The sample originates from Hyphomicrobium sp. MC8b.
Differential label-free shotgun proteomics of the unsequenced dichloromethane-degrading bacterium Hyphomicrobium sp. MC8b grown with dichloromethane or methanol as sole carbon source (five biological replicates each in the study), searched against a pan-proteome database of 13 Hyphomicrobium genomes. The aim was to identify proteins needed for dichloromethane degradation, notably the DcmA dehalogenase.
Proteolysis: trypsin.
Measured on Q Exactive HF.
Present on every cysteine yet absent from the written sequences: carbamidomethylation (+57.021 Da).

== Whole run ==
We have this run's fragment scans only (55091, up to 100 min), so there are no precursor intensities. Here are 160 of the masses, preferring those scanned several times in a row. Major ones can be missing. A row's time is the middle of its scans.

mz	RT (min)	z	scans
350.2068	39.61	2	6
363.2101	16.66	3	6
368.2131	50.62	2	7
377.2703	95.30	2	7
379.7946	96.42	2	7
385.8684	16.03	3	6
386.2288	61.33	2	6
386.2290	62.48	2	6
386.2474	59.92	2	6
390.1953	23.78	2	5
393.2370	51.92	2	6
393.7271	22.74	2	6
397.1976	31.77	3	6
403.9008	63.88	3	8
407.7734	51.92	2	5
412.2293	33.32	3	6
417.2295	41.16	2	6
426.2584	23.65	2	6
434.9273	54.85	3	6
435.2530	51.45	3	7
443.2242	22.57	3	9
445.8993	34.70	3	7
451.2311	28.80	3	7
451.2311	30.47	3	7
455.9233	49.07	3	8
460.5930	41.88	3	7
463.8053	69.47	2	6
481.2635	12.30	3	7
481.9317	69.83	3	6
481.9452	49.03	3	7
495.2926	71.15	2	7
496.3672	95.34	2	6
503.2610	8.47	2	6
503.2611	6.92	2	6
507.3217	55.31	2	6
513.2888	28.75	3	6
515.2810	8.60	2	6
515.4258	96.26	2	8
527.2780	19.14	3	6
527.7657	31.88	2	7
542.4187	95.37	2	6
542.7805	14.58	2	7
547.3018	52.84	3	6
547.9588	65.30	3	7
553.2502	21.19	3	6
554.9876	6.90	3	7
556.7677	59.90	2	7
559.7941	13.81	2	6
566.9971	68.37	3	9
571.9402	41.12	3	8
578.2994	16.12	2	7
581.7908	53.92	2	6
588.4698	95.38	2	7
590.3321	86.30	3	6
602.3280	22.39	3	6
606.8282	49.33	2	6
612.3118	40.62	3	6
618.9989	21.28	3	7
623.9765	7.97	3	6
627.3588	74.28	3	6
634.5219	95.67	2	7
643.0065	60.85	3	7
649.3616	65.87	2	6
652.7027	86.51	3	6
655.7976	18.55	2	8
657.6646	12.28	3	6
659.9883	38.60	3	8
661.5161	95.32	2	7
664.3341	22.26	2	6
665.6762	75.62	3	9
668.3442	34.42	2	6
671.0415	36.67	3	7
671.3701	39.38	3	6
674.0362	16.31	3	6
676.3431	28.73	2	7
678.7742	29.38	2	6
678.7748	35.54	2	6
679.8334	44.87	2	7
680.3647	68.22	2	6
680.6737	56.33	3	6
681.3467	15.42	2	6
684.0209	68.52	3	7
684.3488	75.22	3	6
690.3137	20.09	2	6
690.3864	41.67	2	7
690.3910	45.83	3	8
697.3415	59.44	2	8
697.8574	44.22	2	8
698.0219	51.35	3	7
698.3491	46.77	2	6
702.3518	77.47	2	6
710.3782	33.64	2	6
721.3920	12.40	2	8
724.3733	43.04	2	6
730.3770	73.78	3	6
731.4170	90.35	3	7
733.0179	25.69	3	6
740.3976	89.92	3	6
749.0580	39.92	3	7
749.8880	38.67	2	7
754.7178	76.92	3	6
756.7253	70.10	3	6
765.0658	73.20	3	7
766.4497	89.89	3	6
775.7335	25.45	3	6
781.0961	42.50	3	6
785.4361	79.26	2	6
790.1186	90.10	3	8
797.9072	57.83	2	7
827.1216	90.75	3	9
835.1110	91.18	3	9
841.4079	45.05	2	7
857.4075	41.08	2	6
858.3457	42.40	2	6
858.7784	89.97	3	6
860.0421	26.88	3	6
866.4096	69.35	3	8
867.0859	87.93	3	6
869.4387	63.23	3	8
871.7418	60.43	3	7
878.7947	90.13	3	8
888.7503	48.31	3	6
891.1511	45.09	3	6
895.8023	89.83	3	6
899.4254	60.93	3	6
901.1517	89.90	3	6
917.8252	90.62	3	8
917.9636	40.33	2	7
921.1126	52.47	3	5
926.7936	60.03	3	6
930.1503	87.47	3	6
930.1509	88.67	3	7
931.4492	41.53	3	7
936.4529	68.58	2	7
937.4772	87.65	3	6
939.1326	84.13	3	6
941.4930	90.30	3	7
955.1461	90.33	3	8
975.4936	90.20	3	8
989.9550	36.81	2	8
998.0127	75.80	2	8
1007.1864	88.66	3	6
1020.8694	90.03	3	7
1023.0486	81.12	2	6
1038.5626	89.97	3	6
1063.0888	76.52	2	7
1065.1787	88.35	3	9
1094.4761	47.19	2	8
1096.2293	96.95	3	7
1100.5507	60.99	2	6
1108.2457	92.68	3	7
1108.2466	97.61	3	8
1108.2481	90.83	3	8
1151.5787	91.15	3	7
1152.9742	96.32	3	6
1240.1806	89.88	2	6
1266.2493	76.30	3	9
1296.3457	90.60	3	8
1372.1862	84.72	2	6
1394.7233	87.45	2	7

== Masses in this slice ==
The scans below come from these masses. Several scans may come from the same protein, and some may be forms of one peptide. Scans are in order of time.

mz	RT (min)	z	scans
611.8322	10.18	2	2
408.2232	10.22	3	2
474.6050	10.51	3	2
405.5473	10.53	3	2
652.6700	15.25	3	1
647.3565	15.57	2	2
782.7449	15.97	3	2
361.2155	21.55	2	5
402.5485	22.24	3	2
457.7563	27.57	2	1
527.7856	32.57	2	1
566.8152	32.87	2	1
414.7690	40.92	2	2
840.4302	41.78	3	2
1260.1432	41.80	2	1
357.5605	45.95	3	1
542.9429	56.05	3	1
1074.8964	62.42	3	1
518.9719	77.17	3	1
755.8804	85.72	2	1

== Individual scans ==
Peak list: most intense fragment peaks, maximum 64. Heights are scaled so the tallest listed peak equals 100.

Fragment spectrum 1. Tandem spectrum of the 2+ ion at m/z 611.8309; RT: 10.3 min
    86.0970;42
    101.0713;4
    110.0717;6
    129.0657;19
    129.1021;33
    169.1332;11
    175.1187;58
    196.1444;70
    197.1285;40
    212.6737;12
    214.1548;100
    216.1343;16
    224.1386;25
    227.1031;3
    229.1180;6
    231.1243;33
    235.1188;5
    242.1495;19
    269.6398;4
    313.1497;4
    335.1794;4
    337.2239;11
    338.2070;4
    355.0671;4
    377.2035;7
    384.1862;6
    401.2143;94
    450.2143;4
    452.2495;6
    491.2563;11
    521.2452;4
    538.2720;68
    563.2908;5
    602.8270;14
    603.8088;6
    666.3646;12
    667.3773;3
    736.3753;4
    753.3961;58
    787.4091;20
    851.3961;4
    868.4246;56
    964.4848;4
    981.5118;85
Candidate peptides:
- QILDSKHPER 99%
Source protein: Large ribosomal subunit protein uL13 (rplM, A0A1I7ND39, Hyphomicrobium facile)
Assignments: a2+ 214.1548; y3+ 401.2143; y8+ 981.5118; y4+ 538.2720; y6+ 753.3961; y1+ 175.1187; y7+ 868.4246; immonium L/I 86.0970; b2-H2O+ 224.1386; b2+ 242.1495; internal SK 216.1343; parent-H2O++ 602.8270; y5+ 666.3646; y8++ 491.2563; b3-H2O+ 337.2239; y6++ 377.2035; immonium H 110.0717; internal LD 229.1180; b4-H2O+ 452.2495; y3-NH3+ 384.1862; internal HP 235.1188; a1+ 101.0713; y6-NH3+ 736.3753; y7-NH3+ 851.3961; y8-NH3+ 964.4848; b3-NH3+ 338.2070; y4-NH3+ 521.2452; internal PE 227.1031; b6-H2O+ 667.3773

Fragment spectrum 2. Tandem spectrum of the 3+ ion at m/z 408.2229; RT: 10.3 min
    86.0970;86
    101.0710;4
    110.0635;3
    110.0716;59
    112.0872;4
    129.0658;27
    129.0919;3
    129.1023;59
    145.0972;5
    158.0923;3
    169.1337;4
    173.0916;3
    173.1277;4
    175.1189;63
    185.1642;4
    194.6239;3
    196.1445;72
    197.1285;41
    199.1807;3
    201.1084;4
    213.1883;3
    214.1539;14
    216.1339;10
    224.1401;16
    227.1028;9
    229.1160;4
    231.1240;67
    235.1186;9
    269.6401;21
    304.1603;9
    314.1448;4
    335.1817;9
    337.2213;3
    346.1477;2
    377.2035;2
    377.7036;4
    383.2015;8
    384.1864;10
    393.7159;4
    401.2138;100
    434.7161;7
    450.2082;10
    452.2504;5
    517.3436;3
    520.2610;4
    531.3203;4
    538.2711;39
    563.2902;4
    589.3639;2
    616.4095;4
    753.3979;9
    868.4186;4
Same neutral mass as scan 1, in a different charge state and at about the same time. The peaks in common include that scan's y1+, y3+, y4+, y6+, y6++ and y7+.
Candidate peptides:
- QILDSKHPER 99%
Source protein: Large ribosomal subunit protein uL13 (rplM, A0A1I7ND39, Hyphomicrobium facile)
Assignments: y3+ 401.2138; immonium L/I 86.0970; y1+ 175.1189; immonium H 110.0716; y4+ 538.2711; y4++ 269.6401; b2-H2O+ 224.1401; a2+ 214.1539; y3-NH3+ 384.1864; internal SK 216.1339; y2+ 304.1603; y6+ 753.3979; internal PE 227.1028; internal HP 235.1186; y3-H2O+ 383.2015; y7++ 434.7161; b4-H2O+ 452.2504; immonium R-NH3 112.0872; y4-H2O+ 520.2610; y7+ 868.4186; a1+ 101.0710; internal LD 229.1160; y3++ 201.1084; b3-H2O+ 337.2213; y1-NH3+ 158.0923; y6++ 377.2035

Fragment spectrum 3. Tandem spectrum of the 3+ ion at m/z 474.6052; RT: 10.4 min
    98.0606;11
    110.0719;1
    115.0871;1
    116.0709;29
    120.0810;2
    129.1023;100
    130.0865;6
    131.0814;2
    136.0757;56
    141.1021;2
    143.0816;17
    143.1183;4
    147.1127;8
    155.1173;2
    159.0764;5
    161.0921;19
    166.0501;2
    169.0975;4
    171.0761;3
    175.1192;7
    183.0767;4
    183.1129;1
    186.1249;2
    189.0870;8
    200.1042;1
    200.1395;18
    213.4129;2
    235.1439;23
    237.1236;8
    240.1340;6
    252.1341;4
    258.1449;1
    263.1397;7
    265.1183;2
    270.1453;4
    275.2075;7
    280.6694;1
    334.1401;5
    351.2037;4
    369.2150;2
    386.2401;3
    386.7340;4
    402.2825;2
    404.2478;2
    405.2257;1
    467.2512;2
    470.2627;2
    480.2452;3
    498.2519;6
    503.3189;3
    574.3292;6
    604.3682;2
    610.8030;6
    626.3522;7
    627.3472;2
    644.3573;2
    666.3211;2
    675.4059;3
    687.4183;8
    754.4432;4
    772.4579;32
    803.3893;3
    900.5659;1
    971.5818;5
Candidate peptides:
- STYVAKPATVEKK 99%
Source protein: Large ribosomal subunit protein uL13 (rplM, A0A1I7ND39, Hyphomicrobium facile)
Assignments: y1-H2O+ 129.1023; immonium Y 136.0757; y7+ 772.4579; a2+ 161.0921; b2+ 189.0870; y1+ 147.1127; y2+ 275.2075; internal PATVEK 626.3522; y1-NH3+ 130.0865; b3-H2O+ 334.1401; y9+ 971.5818; internal PAT 270.1453; y7-H2O+ 754.4432; internal PAT-H2O 252.1341; y7++ 386.7340; y3-H2O+ 386.2401; y4+ 503.3189; y6+ 675.4059; b2-H2O+ 171.0761; internal PATV 369.2150; y3+ 404.2478; y5+ 604.3682; y8+ 900.5659

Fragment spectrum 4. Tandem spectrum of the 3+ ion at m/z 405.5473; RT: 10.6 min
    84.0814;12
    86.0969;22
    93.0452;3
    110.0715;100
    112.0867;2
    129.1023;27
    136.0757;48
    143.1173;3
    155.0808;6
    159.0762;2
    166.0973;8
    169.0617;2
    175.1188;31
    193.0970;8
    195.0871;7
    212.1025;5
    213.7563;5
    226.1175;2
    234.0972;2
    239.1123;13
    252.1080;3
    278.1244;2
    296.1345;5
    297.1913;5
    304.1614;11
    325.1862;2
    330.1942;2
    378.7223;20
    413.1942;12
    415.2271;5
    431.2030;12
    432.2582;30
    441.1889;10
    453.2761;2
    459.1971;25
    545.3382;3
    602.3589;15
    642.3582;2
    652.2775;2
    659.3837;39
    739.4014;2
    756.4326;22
Candidate peptides:
- HTGYPGGIKER 99%
Source protein: Large ribosomal subunit protein uL13 (rplM, A0A1I7ND39, Hyphomicrobium facile)
Assignments: immonium H 110.0715; immonium Y 136.0757; y6+ 659.3837; y1+ 175.1188; y3+ 432.2582; b4+ 459.1971; immonium L/I 86.0969; y7+ 756.4326; y7++ 378.7223; y5+ 602.3589; b2+ 239.1123; a4+ 431.2030; immonium K-NH3 84.0814; y2+ 304.1614; b4-H2O+ 441.1889; internal PG 155.0808; internal PGG 212.1025; y3-NH3+ 415.2271; b3+ 296.1345; y4+ 545.3382; b7-H2O+ 652.2775; b3-H2O+ 278.1244; immonium R-NH3 112.0867; y6-NH3+ 642.3582; internal TG 159.0762; internal PGGI 325.1862; y7-NH3+ 739.4014; y6++ 330.1942

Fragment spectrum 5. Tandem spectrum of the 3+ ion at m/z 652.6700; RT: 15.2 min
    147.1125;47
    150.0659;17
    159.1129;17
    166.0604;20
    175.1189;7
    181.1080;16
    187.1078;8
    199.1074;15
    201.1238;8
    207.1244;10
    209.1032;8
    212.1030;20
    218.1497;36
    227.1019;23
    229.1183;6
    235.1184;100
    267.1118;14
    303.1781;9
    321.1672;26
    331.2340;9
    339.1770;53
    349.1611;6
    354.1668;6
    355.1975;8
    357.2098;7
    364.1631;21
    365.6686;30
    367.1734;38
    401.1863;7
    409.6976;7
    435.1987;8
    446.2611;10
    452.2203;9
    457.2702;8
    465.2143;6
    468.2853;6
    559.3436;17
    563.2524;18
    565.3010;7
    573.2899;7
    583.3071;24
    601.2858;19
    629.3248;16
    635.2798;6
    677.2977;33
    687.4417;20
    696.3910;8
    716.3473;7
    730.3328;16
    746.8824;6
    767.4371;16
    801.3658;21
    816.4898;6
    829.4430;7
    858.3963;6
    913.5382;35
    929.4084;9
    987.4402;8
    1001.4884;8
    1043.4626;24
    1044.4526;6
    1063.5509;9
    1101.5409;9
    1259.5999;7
Candidate peptides: no reliable match

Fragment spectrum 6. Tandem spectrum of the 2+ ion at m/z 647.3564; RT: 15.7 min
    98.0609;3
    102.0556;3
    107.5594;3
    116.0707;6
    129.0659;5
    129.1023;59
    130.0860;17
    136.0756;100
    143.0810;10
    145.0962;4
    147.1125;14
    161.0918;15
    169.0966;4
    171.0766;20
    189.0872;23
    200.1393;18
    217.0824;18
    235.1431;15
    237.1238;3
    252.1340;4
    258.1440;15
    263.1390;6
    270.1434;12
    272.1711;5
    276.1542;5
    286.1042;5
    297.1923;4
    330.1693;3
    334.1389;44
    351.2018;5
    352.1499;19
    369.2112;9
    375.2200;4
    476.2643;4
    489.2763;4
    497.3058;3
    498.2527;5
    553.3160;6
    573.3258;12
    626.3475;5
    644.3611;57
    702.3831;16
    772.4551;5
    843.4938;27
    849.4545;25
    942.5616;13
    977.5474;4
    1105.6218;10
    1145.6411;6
Against scan 3, the neutral mass is about 128.10 Da lighter. Shared peaks include that scan's b2+ and y1+. Shifted by that mass: scan 3's y3+ to 276.1542 (y2+ here), y4+ to 375.2200 (y3+ here), y7+ to 644.3611 (y6+ here), y8+ to 772.4551 (y7+ here), y9+ to 843.4938 (y8+ here).
Candidate peptides:
- STYVAKPATVEK 99%
Source protein: Large ribosomal subunit protein uL13 (rplM, A0A1I7ND39, Hyphomicrobium facile)
Assignments: immonium Y 136.0756; y1-H2O+ 129.1023; y6+ 644.3611; b3-H2O+ 334.1389; y8+ 843.4938; b2+ 189.0872; b2-H2O+ 171.0766; b3+ 352.1499; internal AK 200.1393; y1-NH3+ 130.0860; y2-H2O+ 258.1440; a2+ 161.0918; internal YV-CO 235.1431; y1+ 147.1125; y9+ 942.5616; internal PAT 270.1434; y10+ 1105.6218; internal PATV 369.2112; internal YV 263.1390; y10++ 553.3160; internal PATVE 498.2527; y6-H2O+ 626.3475; y2+ 276.1542; y7+ 772.4551; internal PA 169.0966; internal PAT-H2O 252.1340; internal AKP 297.1923; y3+ 375.2200; immonium E 102.0556

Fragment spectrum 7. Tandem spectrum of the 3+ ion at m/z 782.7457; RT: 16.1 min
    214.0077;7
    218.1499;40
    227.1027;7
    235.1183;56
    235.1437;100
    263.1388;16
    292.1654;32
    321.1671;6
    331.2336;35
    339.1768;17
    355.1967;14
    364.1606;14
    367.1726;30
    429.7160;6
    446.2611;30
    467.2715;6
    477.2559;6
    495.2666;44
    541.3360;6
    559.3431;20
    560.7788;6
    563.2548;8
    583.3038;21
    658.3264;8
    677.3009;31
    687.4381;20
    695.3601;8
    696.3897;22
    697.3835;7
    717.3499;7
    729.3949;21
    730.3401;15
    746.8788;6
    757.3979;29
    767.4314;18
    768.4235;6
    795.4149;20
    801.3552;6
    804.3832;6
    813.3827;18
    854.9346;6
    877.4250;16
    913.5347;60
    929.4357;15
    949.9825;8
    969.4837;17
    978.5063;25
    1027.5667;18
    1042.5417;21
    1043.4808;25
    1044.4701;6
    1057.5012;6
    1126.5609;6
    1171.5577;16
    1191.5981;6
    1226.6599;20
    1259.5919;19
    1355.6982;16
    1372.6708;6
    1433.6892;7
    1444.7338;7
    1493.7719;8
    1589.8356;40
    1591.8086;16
Candidate peptides: no peptide assigned

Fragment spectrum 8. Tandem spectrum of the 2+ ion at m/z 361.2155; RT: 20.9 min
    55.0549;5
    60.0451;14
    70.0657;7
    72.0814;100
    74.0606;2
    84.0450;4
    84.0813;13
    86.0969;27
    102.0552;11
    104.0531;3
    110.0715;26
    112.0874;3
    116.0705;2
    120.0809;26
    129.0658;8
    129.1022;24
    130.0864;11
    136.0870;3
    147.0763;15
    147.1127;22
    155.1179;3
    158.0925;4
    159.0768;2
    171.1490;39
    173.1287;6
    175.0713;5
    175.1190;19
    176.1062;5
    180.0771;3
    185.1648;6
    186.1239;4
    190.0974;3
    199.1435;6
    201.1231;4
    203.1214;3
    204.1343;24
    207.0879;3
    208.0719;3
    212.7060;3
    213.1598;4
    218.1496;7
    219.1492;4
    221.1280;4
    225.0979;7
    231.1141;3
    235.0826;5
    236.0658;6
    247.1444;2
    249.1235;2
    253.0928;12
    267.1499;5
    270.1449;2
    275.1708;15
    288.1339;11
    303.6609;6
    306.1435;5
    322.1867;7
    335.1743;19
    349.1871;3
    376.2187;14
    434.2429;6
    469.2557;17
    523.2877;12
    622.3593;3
Candidate peptides:
- VVFTGAK 99%
Source protein: Large ribosomal subunit protein uL13 (rplM, A0A1I7ND39, Hyphomicrobium facile)
Assignments: immonium V 72.0814; a2+ 171.1490; immonium F 120.0809; y1-H2O+ 129.1022; y1+ 147.1127; y3+ 275.1708; y4+ 376.2187; immonium K-NH3 84.0813; y5+ 523.2877; y1-NH3+ 130.0864; internal FTG-H2O 288.1339; y2+ 218.1496; b2+ 199.1435; internal FTG 306.1435; y2-NH3+ 201.1231; y6+ 622.3593; immonium T 74.0606

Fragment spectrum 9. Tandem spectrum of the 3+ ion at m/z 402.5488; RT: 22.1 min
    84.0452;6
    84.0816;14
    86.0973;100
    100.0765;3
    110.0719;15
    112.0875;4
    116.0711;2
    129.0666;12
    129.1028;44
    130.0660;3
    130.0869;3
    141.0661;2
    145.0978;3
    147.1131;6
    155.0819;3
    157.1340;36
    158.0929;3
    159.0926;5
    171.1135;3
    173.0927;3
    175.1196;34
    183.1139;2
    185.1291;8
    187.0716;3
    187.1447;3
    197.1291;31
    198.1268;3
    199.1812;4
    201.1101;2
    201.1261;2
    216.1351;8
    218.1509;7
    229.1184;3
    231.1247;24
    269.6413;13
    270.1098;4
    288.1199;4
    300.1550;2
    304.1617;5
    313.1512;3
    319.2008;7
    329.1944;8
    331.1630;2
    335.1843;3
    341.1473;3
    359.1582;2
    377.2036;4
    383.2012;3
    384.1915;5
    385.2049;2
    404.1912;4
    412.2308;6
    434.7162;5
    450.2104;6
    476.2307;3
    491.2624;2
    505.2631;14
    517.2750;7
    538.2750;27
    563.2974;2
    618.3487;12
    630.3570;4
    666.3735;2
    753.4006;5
Relative to scan 2, this peptide measures about 17.02 Da lighter. Shared peaks include that scan's y1+, y2+, y3++, y4+, y4++, y6+, y6++ and y7++.
Candidate peptides:
- (pyro)-QILDSKHPER 99%
Source protein: Large ribosomal subunit protein uL13 (rplM, A0A1I7ND39, Hyphomicrobium facile)
Assignments: immonium L/I 86.0973; y1+ 175.1196; a2+ 197.1291; y4+ 538.2750; immonium H 110.0719; immonium K-NH3 84.0816; y4++ 269.6413; internal SK 216.1351; a1+ 84.0452; y2+ 304.1617; y7++ 434.7162; y3-NH3+ 384.1915; y6+ 753.4006; y6++ 377.2036; immonium R-NH3 112.0875; internal LD 229.1184; internal DSK-H2O 313.1512; y1-NH3+ 158.0929; y3-H2O+ 383.2012; y5+ 666.3735; y3++ 201.1101; internal DSK 331.1630; y8++ 491.2624

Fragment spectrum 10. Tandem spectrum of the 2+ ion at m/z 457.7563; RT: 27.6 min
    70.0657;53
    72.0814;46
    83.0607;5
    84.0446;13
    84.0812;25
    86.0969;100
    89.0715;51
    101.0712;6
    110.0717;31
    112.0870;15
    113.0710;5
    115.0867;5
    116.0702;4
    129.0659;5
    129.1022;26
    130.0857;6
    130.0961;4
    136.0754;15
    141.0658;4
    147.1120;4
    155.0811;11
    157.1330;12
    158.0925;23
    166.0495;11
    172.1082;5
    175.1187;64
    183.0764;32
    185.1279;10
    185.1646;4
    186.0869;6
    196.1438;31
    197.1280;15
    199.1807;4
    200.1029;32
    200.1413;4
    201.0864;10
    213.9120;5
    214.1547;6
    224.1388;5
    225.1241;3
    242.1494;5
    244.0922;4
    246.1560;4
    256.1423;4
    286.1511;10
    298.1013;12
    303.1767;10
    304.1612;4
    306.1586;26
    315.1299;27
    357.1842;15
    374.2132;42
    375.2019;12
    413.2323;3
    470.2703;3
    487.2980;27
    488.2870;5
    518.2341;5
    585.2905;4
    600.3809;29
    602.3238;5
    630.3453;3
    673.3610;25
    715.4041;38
Candidate peptides:
- QLANLAER 99%
Source protein: Uncharacterized protein (HYPDE_38163, N0B6R8, Hyphomicrobium denitrificans)
Assignments: immonium L/I 86.0969; y1+ 175.1187; y6+ 673.3610; y1-NH3+ 158.0925; immonium R-NH3 112.0870; y3-H2O+ 357.1842; immonium E-H2O 84.0446; y3+ 375.2019; y2-H2O+ 286.1511; a1+ 101.0712; a2+ 214.1547; y5+ 602.3238; y4+ 488.2870; b2+ 242.1494; b2-H2O+ 224.1388; y2+ 304.1612; y4-H2O+ 470.2703; b2-NH3+ 225.1241

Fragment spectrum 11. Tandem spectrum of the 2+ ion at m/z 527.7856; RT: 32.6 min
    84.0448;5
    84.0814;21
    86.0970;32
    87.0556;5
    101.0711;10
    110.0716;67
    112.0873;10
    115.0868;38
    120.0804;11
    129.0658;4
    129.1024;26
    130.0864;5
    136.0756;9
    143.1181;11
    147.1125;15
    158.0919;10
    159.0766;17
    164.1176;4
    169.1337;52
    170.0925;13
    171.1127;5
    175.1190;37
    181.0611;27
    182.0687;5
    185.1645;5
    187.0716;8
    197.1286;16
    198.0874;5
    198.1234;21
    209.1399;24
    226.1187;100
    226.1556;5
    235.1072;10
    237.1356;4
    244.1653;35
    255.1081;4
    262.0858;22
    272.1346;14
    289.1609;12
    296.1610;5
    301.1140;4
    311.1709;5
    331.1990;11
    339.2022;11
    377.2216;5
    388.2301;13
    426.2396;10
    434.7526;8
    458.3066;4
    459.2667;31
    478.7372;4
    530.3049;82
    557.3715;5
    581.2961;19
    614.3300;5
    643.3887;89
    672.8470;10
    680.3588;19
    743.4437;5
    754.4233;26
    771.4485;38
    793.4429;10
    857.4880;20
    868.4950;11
Candidate peptides:
- DAPQIAAVNR 99%
Source protein: Poly (3-hydroxybutyrate) depolymerase (HYPDE_22738, N0AYL6, Hyphomicrobium denitrificans)
Assignments: y6+ 643.3887; y5+ 530.3049; y7+ 771.4485; y1+ 175.1190; immonium L/I 86.0970; y4+ 459.2667; y7-NH3+ 754.4233; a2+ 159.0766; y2-NH3+ 272.1346; y3+ 388.2301; y2+ 289.1609; y8+ 868.4950; internal PQI 339.2022; y1-NH3+ 158.0919; y8-NH3++ 426.2396; immonium R-NH3 112.0873; immonium Q 101.0711; y8++ 434.7526; b2+ 187.0716; immonium Q-NH3 84.0448; immonium N 87.0556

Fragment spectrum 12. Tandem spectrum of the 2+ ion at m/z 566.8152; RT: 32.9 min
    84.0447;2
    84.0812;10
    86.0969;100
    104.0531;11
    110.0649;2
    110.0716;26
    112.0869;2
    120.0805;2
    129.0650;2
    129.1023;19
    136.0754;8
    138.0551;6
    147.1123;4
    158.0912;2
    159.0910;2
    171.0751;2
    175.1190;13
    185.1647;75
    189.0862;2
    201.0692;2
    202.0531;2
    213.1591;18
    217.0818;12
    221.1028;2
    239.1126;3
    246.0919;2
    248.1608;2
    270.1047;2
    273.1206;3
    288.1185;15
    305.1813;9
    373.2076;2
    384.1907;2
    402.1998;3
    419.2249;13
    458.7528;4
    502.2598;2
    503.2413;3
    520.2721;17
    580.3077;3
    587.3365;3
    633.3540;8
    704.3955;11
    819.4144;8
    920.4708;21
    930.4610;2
Candidate peptides:
- IVTDAITNGTK 99%
Source protein: Uncharacterized protein (HYPDE_38163, N0B6R8, Hyphomicrobium denitrificans)
Assignments: immonium L/I 86.0969; a2+ 185.1647; y9+ 920.4708; y1-H2O+ 129.1023; b2+ 213.1591; y5+ 520.2721; internal TDA 288.1185; y4+ 419.2249; internal TD 217.0818; y7+ 704.3955; immonium K-NH3 84.0812; y3+ 305.1813; y6+ 633.3540; y8+ 819.4144; y1+ 147.1123; y4-NH3+ 402.1998; internal TNG 273.1206; y5-NH3+ 503.2413; y5-H2O+ 502.2598; y2+ 248.1608; internal TD-CO 189.0862

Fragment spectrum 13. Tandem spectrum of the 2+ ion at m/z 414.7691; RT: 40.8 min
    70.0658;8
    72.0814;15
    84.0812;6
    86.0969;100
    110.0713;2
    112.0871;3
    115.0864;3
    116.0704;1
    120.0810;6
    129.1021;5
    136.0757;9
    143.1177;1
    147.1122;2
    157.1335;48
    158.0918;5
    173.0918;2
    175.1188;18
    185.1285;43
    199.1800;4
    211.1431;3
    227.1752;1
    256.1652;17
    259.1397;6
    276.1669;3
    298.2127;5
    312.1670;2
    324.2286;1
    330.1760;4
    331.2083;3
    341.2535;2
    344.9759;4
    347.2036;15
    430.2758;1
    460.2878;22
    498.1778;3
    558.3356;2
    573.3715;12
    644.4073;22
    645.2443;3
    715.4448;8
Candidate peptides:
- LAALIATR 99%
Source protein: Large ribosomal subunit protein uL13 (rplM, A0A1I7ND39, Hyphomicrobium facile)
Assignments: immonium L/I 86.0969; a2+ 157.1335; b2+ 185.1285; y6+ 644.4073; y4+ 460.2878; y1+ 175.1188; b3+ 256.1652; y3+ 347.2036; y5+ 573.3715; y7+ 715.4448; y2-NH3+ 259.1397; y1-NH3+ 158.0918; internal ALI 298.2127; y3-NH3+ 330.1760; internal LI-CO 199.1800; y2+ 276.1669; immonium R-NH3 112.0871; internal AT 173.0918; internal LI 227.1752

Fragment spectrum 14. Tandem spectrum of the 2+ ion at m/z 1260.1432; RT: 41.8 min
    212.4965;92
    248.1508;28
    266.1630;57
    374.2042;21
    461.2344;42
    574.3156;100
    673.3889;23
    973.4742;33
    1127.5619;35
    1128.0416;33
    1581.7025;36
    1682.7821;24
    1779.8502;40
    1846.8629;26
Candidate peptides:
- HKPIYTPHVDCGDNIVVINAEK 60%
Source protein: Large ribosomal subunit protein uL13 (rplM, A0A1I7ND39, Hyphomicrobium facile), if the peptide is right
Assignments: y5+ 574.3156; b2+ 266.1630; y4+ 461.2344; y16+ 1779.8502; y20++ 1127.5619; b17++ 973.4742; b2-H2O+ 248.1508; b16+ 1846.8629; y6+ 673.3889; internal PIY 374.2042

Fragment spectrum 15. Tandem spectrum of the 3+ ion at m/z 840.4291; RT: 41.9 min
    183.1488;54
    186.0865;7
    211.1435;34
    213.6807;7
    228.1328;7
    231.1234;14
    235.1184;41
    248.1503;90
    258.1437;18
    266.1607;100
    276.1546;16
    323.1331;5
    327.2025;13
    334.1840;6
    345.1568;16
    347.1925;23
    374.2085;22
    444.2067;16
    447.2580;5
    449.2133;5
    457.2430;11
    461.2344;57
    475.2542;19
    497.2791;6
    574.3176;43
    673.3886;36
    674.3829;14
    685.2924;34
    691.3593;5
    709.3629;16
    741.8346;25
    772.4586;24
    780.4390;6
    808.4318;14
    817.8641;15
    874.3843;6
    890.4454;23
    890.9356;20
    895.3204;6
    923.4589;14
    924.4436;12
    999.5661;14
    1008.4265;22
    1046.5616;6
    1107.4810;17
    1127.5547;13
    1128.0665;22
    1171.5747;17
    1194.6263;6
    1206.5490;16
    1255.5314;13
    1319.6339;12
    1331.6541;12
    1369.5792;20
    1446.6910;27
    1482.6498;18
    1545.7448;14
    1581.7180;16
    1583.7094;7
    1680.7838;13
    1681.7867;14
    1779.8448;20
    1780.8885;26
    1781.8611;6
Candidate peptides:
- HKPIYTPHVDCGDNIVVINAEK 99%
Source protein: Large ribosomal subunit protein uL13 (rplM, A0A1I7ND39, Hyphomicrobium facile)
Assignments: b2+ 266.1607; b2-H2O+ 248.1503; y4+ 461.2344; internal PI-CO 183.1488; y5+ 574.3176; internal PH 235.1184; y6+ 673.3886; internal PI 211.1435; y13+ 1446.6910; y7+ 772.4586; y16++ 890.4454; y3+ 347.1925; internal PIY 374.2085; y16+ 1779.8448; internal PIYT 475.2542; y2-H2O+ 258.1437; b10-NH3+ 1171.5747; y4-NH3+ 444.2067; y2+ 276.1546; internal PIYTPH 709.3629; b14++ 817.8641; y4++ 231.1234; y14+ 1545.7448; y9+ 999.5661; internal NIV 327.2025; y20++ 1127.5547; y12+ 1331.6541; internal NI 228.1328; internal NA 186.0865; internal PHV 334.1840; internal PHVD 449.2133

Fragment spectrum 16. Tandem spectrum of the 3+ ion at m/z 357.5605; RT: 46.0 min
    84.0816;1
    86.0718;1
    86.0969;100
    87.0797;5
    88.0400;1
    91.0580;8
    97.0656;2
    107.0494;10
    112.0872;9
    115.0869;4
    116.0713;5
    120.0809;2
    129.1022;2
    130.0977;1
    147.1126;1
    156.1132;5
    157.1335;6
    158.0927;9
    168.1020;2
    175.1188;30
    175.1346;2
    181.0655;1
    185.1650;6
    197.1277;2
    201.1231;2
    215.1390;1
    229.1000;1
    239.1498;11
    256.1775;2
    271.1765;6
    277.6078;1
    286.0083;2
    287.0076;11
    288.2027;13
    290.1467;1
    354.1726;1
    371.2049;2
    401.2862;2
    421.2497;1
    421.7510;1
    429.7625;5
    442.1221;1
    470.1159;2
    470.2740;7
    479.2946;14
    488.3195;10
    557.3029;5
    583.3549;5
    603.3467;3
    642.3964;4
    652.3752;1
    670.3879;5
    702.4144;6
Candidate peptides:
- LVRVDSILR 99%
Source protein: Transcription antitermination protein NusB (nusB, N0B5H2, Hyphomicrobium denitrificans)
Assignments: immonium L/I 86.0969; y1+ 175.1188; y8++ 479.2946; y2+ 288.2027; y4+ 488.3195; y1-NH3+ 158.0927; immonium R-NH3 112.0872; internal VRVD 470.2740; y2-NH3+ 271.1765; y6+ 702.4144; a2+ 185.1650; y7++ 429.7625; b6+ 670.3879; b5+ 583.3549; a6+ 642.3964; y5+ 603.3467; internal RVD 371.2049; internal VR 256.1775; internal SI 201.1231; y3+ 401.2862; immonium D 88.0400; b6-H2O+ 652.3752; y7-NH3++ 421.2497

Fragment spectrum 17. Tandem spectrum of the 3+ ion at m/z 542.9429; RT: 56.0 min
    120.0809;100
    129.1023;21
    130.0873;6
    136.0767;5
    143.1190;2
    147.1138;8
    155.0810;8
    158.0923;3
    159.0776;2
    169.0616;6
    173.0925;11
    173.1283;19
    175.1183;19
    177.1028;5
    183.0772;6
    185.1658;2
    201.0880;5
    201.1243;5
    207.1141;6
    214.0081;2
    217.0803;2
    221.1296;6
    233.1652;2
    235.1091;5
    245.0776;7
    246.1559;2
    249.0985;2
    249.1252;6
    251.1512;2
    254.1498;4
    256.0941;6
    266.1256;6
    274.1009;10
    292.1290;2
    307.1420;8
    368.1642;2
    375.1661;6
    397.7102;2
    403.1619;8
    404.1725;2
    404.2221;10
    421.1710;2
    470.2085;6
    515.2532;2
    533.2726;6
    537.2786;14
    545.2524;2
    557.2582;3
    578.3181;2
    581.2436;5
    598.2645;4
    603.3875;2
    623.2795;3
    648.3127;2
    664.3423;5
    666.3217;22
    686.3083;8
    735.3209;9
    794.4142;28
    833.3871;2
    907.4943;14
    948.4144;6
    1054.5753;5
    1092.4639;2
Candidate peptides:
- ETVGDAFIKESGFAR 99%
Source protein: Poly (3-hydroxybutyrate) depolymerase (HYPDE_22738, N0AYL6, Hyphomicrobium denitrificans)
Assignments: immonium F 120.0809; y7+ 794.4142; y6+ 666.3217; internal TV-CO 173.1283; y1+ 175.1183; y8+ 907.4943; y5+ 537.2786; internal ESG 274.1009; internal ESG-H2O 256.0941; internal TV 201.1243; y9+ 1054.5753; y1-NH3+ 158.0923; y2+ 246.1559; y7++ 397.7102; internal ES 217.0803; y6-H2O+ 648.3127; internal SGF 292.1290
Likely also present: EGFSLDEIHQYCK/3 at m/z 542.58, with y1+ 147.1138; y2+ 307.1420; b4+ 421.1710; y3+ 470.2085; y4+ 598.2645; y5+ 735.3209

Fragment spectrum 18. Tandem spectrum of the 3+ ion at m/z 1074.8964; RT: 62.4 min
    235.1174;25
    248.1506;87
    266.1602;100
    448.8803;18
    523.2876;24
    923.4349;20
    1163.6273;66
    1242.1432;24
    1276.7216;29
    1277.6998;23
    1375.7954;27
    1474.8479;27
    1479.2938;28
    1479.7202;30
Candidate peptides:
- HKPIYTPHVDCGDNIVVINAEKVVFTGAK selected as M+1 45%
- HKPIYTPHVDCGDN(deam)IVVINAEKVVFTGAK 15%
Source protein: Large ribosomal subunit protein uL13 (rplM, A0A1I7ND39, Hyphomicrobium facile), if the peptide is right
Assignments for the leading candidate: b2+ 266.1602; b2-H2O+ 248.1506; y11+ 1163.6273; y12+ 1276.7216; y13+ 1375.7954; y14+ 1474.8479; internal PH 235.1174; y5+ 523.2876; b22-H2O++ 1242.1432

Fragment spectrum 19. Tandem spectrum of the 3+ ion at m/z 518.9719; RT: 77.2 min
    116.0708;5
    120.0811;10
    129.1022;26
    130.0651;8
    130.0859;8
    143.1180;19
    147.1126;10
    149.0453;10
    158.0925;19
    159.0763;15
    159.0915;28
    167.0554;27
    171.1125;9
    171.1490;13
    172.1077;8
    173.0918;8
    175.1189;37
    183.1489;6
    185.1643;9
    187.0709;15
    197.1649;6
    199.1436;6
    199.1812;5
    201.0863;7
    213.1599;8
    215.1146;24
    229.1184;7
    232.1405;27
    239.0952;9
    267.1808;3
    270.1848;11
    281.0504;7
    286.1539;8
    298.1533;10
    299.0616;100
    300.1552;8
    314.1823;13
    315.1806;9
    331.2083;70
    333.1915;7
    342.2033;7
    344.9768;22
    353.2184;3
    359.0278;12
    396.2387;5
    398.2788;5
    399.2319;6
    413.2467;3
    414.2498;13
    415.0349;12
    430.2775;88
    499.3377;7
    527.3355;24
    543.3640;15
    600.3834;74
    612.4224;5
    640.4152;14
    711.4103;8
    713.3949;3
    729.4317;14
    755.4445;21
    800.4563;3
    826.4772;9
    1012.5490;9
Candidate peptides:
- KWVLIDAEGLVVGR 99%
Source protein: Large ribosomal subunit protein uL13 (rplM, A0A1I7ND39, Hyphomicrobium facile)
Assignments: y4+ 430.2775; y6+ 600.3834; y3+ 331.2083; y1+ 175.1189; immonium W 159.0915; y2+ 232.1405; y2-NH3+ 215.1146; b4+ 527.3355; b6+ 755.4445; internal GL-CO 143.1180; b2++ 158.0925; internal DA-CO 159.0763; y5+ 543.3640; internal DA 187.0709; y7+ 729.4317; b5+ 640.4152; y3-NH3+ 314.1823; internal VV-CO 171.1490; b3+ 414.2498; b2-NH3+ 298.1533; internal GL 171.1125; internal VL-CO 185.1643; b2+ 315.1806; b9+ 1012.5490; b7+ 826.4772; y7-H2O+ 711.4103; internal AE-CO 173.0918; internal WV 286.1539; internal IDA 300.1552; internal VL 213.1599; a4+ 499.3377; internal ID 229.1184; internal AE 201.0863; internal LID 342.2033; internal VV 199.1436; a5+ 612.4224; b3-H2O+ 396.2387; y4-NH3+ 413.2467; y8+ 800.4563

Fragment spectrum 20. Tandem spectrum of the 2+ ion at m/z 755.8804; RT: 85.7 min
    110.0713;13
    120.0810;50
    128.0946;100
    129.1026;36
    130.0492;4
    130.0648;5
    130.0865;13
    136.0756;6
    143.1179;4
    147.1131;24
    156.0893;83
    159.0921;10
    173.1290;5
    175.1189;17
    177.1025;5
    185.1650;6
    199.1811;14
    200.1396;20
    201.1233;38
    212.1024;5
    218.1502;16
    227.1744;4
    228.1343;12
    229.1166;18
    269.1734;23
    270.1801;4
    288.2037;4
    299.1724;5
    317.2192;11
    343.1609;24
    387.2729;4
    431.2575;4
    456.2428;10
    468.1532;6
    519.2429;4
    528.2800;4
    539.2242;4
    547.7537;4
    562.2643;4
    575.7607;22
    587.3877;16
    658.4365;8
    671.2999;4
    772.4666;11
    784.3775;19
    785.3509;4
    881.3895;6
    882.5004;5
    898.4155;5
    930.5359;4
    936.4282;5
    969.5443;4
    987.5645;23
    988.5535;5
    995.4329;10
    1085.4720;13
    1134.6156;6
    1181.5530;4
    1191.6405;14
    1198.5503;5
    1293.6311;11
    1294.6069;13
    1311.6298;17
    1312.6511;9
Candidate peptides: unknown

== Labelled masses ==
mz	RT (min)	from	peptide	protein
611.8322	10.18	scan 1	QILDSKHPER	rplM
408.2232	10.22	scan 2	QILDSKHPER	rplM
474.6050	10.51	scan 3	STYVAKPATVEKK	rplM
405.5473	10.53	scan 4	HTGYPGGIKER	rplM
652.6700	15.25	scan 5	unknown	-
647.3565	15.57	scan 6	STYVAKPATVEK	rplM
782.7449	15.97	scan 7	unknown	-
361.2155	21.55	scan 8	VVFTGAK	rplM
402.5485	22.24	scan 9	(pyro)-QILDSKHPER	rplM
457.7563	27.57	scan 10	QLANLAER	Uncharacterized protein (N0B6R8)
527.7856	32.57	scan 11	DAPQIAAVNR	Poly (3-hydroxybutyrate) depolymerase (N0AYL6)
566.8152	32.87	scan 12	IVTDAITNGTK	Uncharacterized protein (N0B6R8)
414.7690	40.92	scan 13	LAALIATR	rplM
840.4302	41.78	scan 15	HKPIYTPHVDCGDNIVVINAEK	rplM
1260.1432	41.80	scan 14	HKPIYTPHVDCGDNIVVINAEK (uncertain)	rplM, if the peptide is right
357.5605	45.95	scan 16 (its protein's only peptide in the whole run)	LVRVDSILR	nusB (rests on one peptide)
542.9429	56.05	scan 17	ETVGDAFIKESGFAR	Poly (3-hydroxybutyrate) depolymerase (N0AYL6)
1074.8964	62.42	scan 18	HKPIYTPHVDCGDNIVVINAEKVVFTGAK selected as M+1 (only a guess)	rplM, if the peptide is right
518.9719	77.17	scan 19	KWVLIDAEGLVVGR	rplM
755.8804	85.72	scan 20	unknown	-

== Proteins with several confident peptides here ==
- Scans 1, 2, 3, 4, 6, 8, 9, 13, 15 and 19: 8 peptides of Large ribosomal subunit protein uL13 (rplM, A0A1I7ND39, Hyphomicrobium facile). These scans cover residues 2-35, 40-68, 77-87 and 91-100 of its 153 residues. Scans 14 and 18 may belong here too.
- Scans 10 and 12: 2 peptides of Uncharacterized protein (HYPDE_38163, N0B6R8, Hyphomicrobium denitrificans). These scans cover residues 68-78 and 239-246 of its 616 residues.
- Scans 11 and 17: 2 peptides of Poly (3-hydroxybutyrate) depolymerase (HYPDE_22738, N0AYL6, Hyphomicrobium denitrificans). These scans cover residues 269-283 and 322-331 of its 343 residues.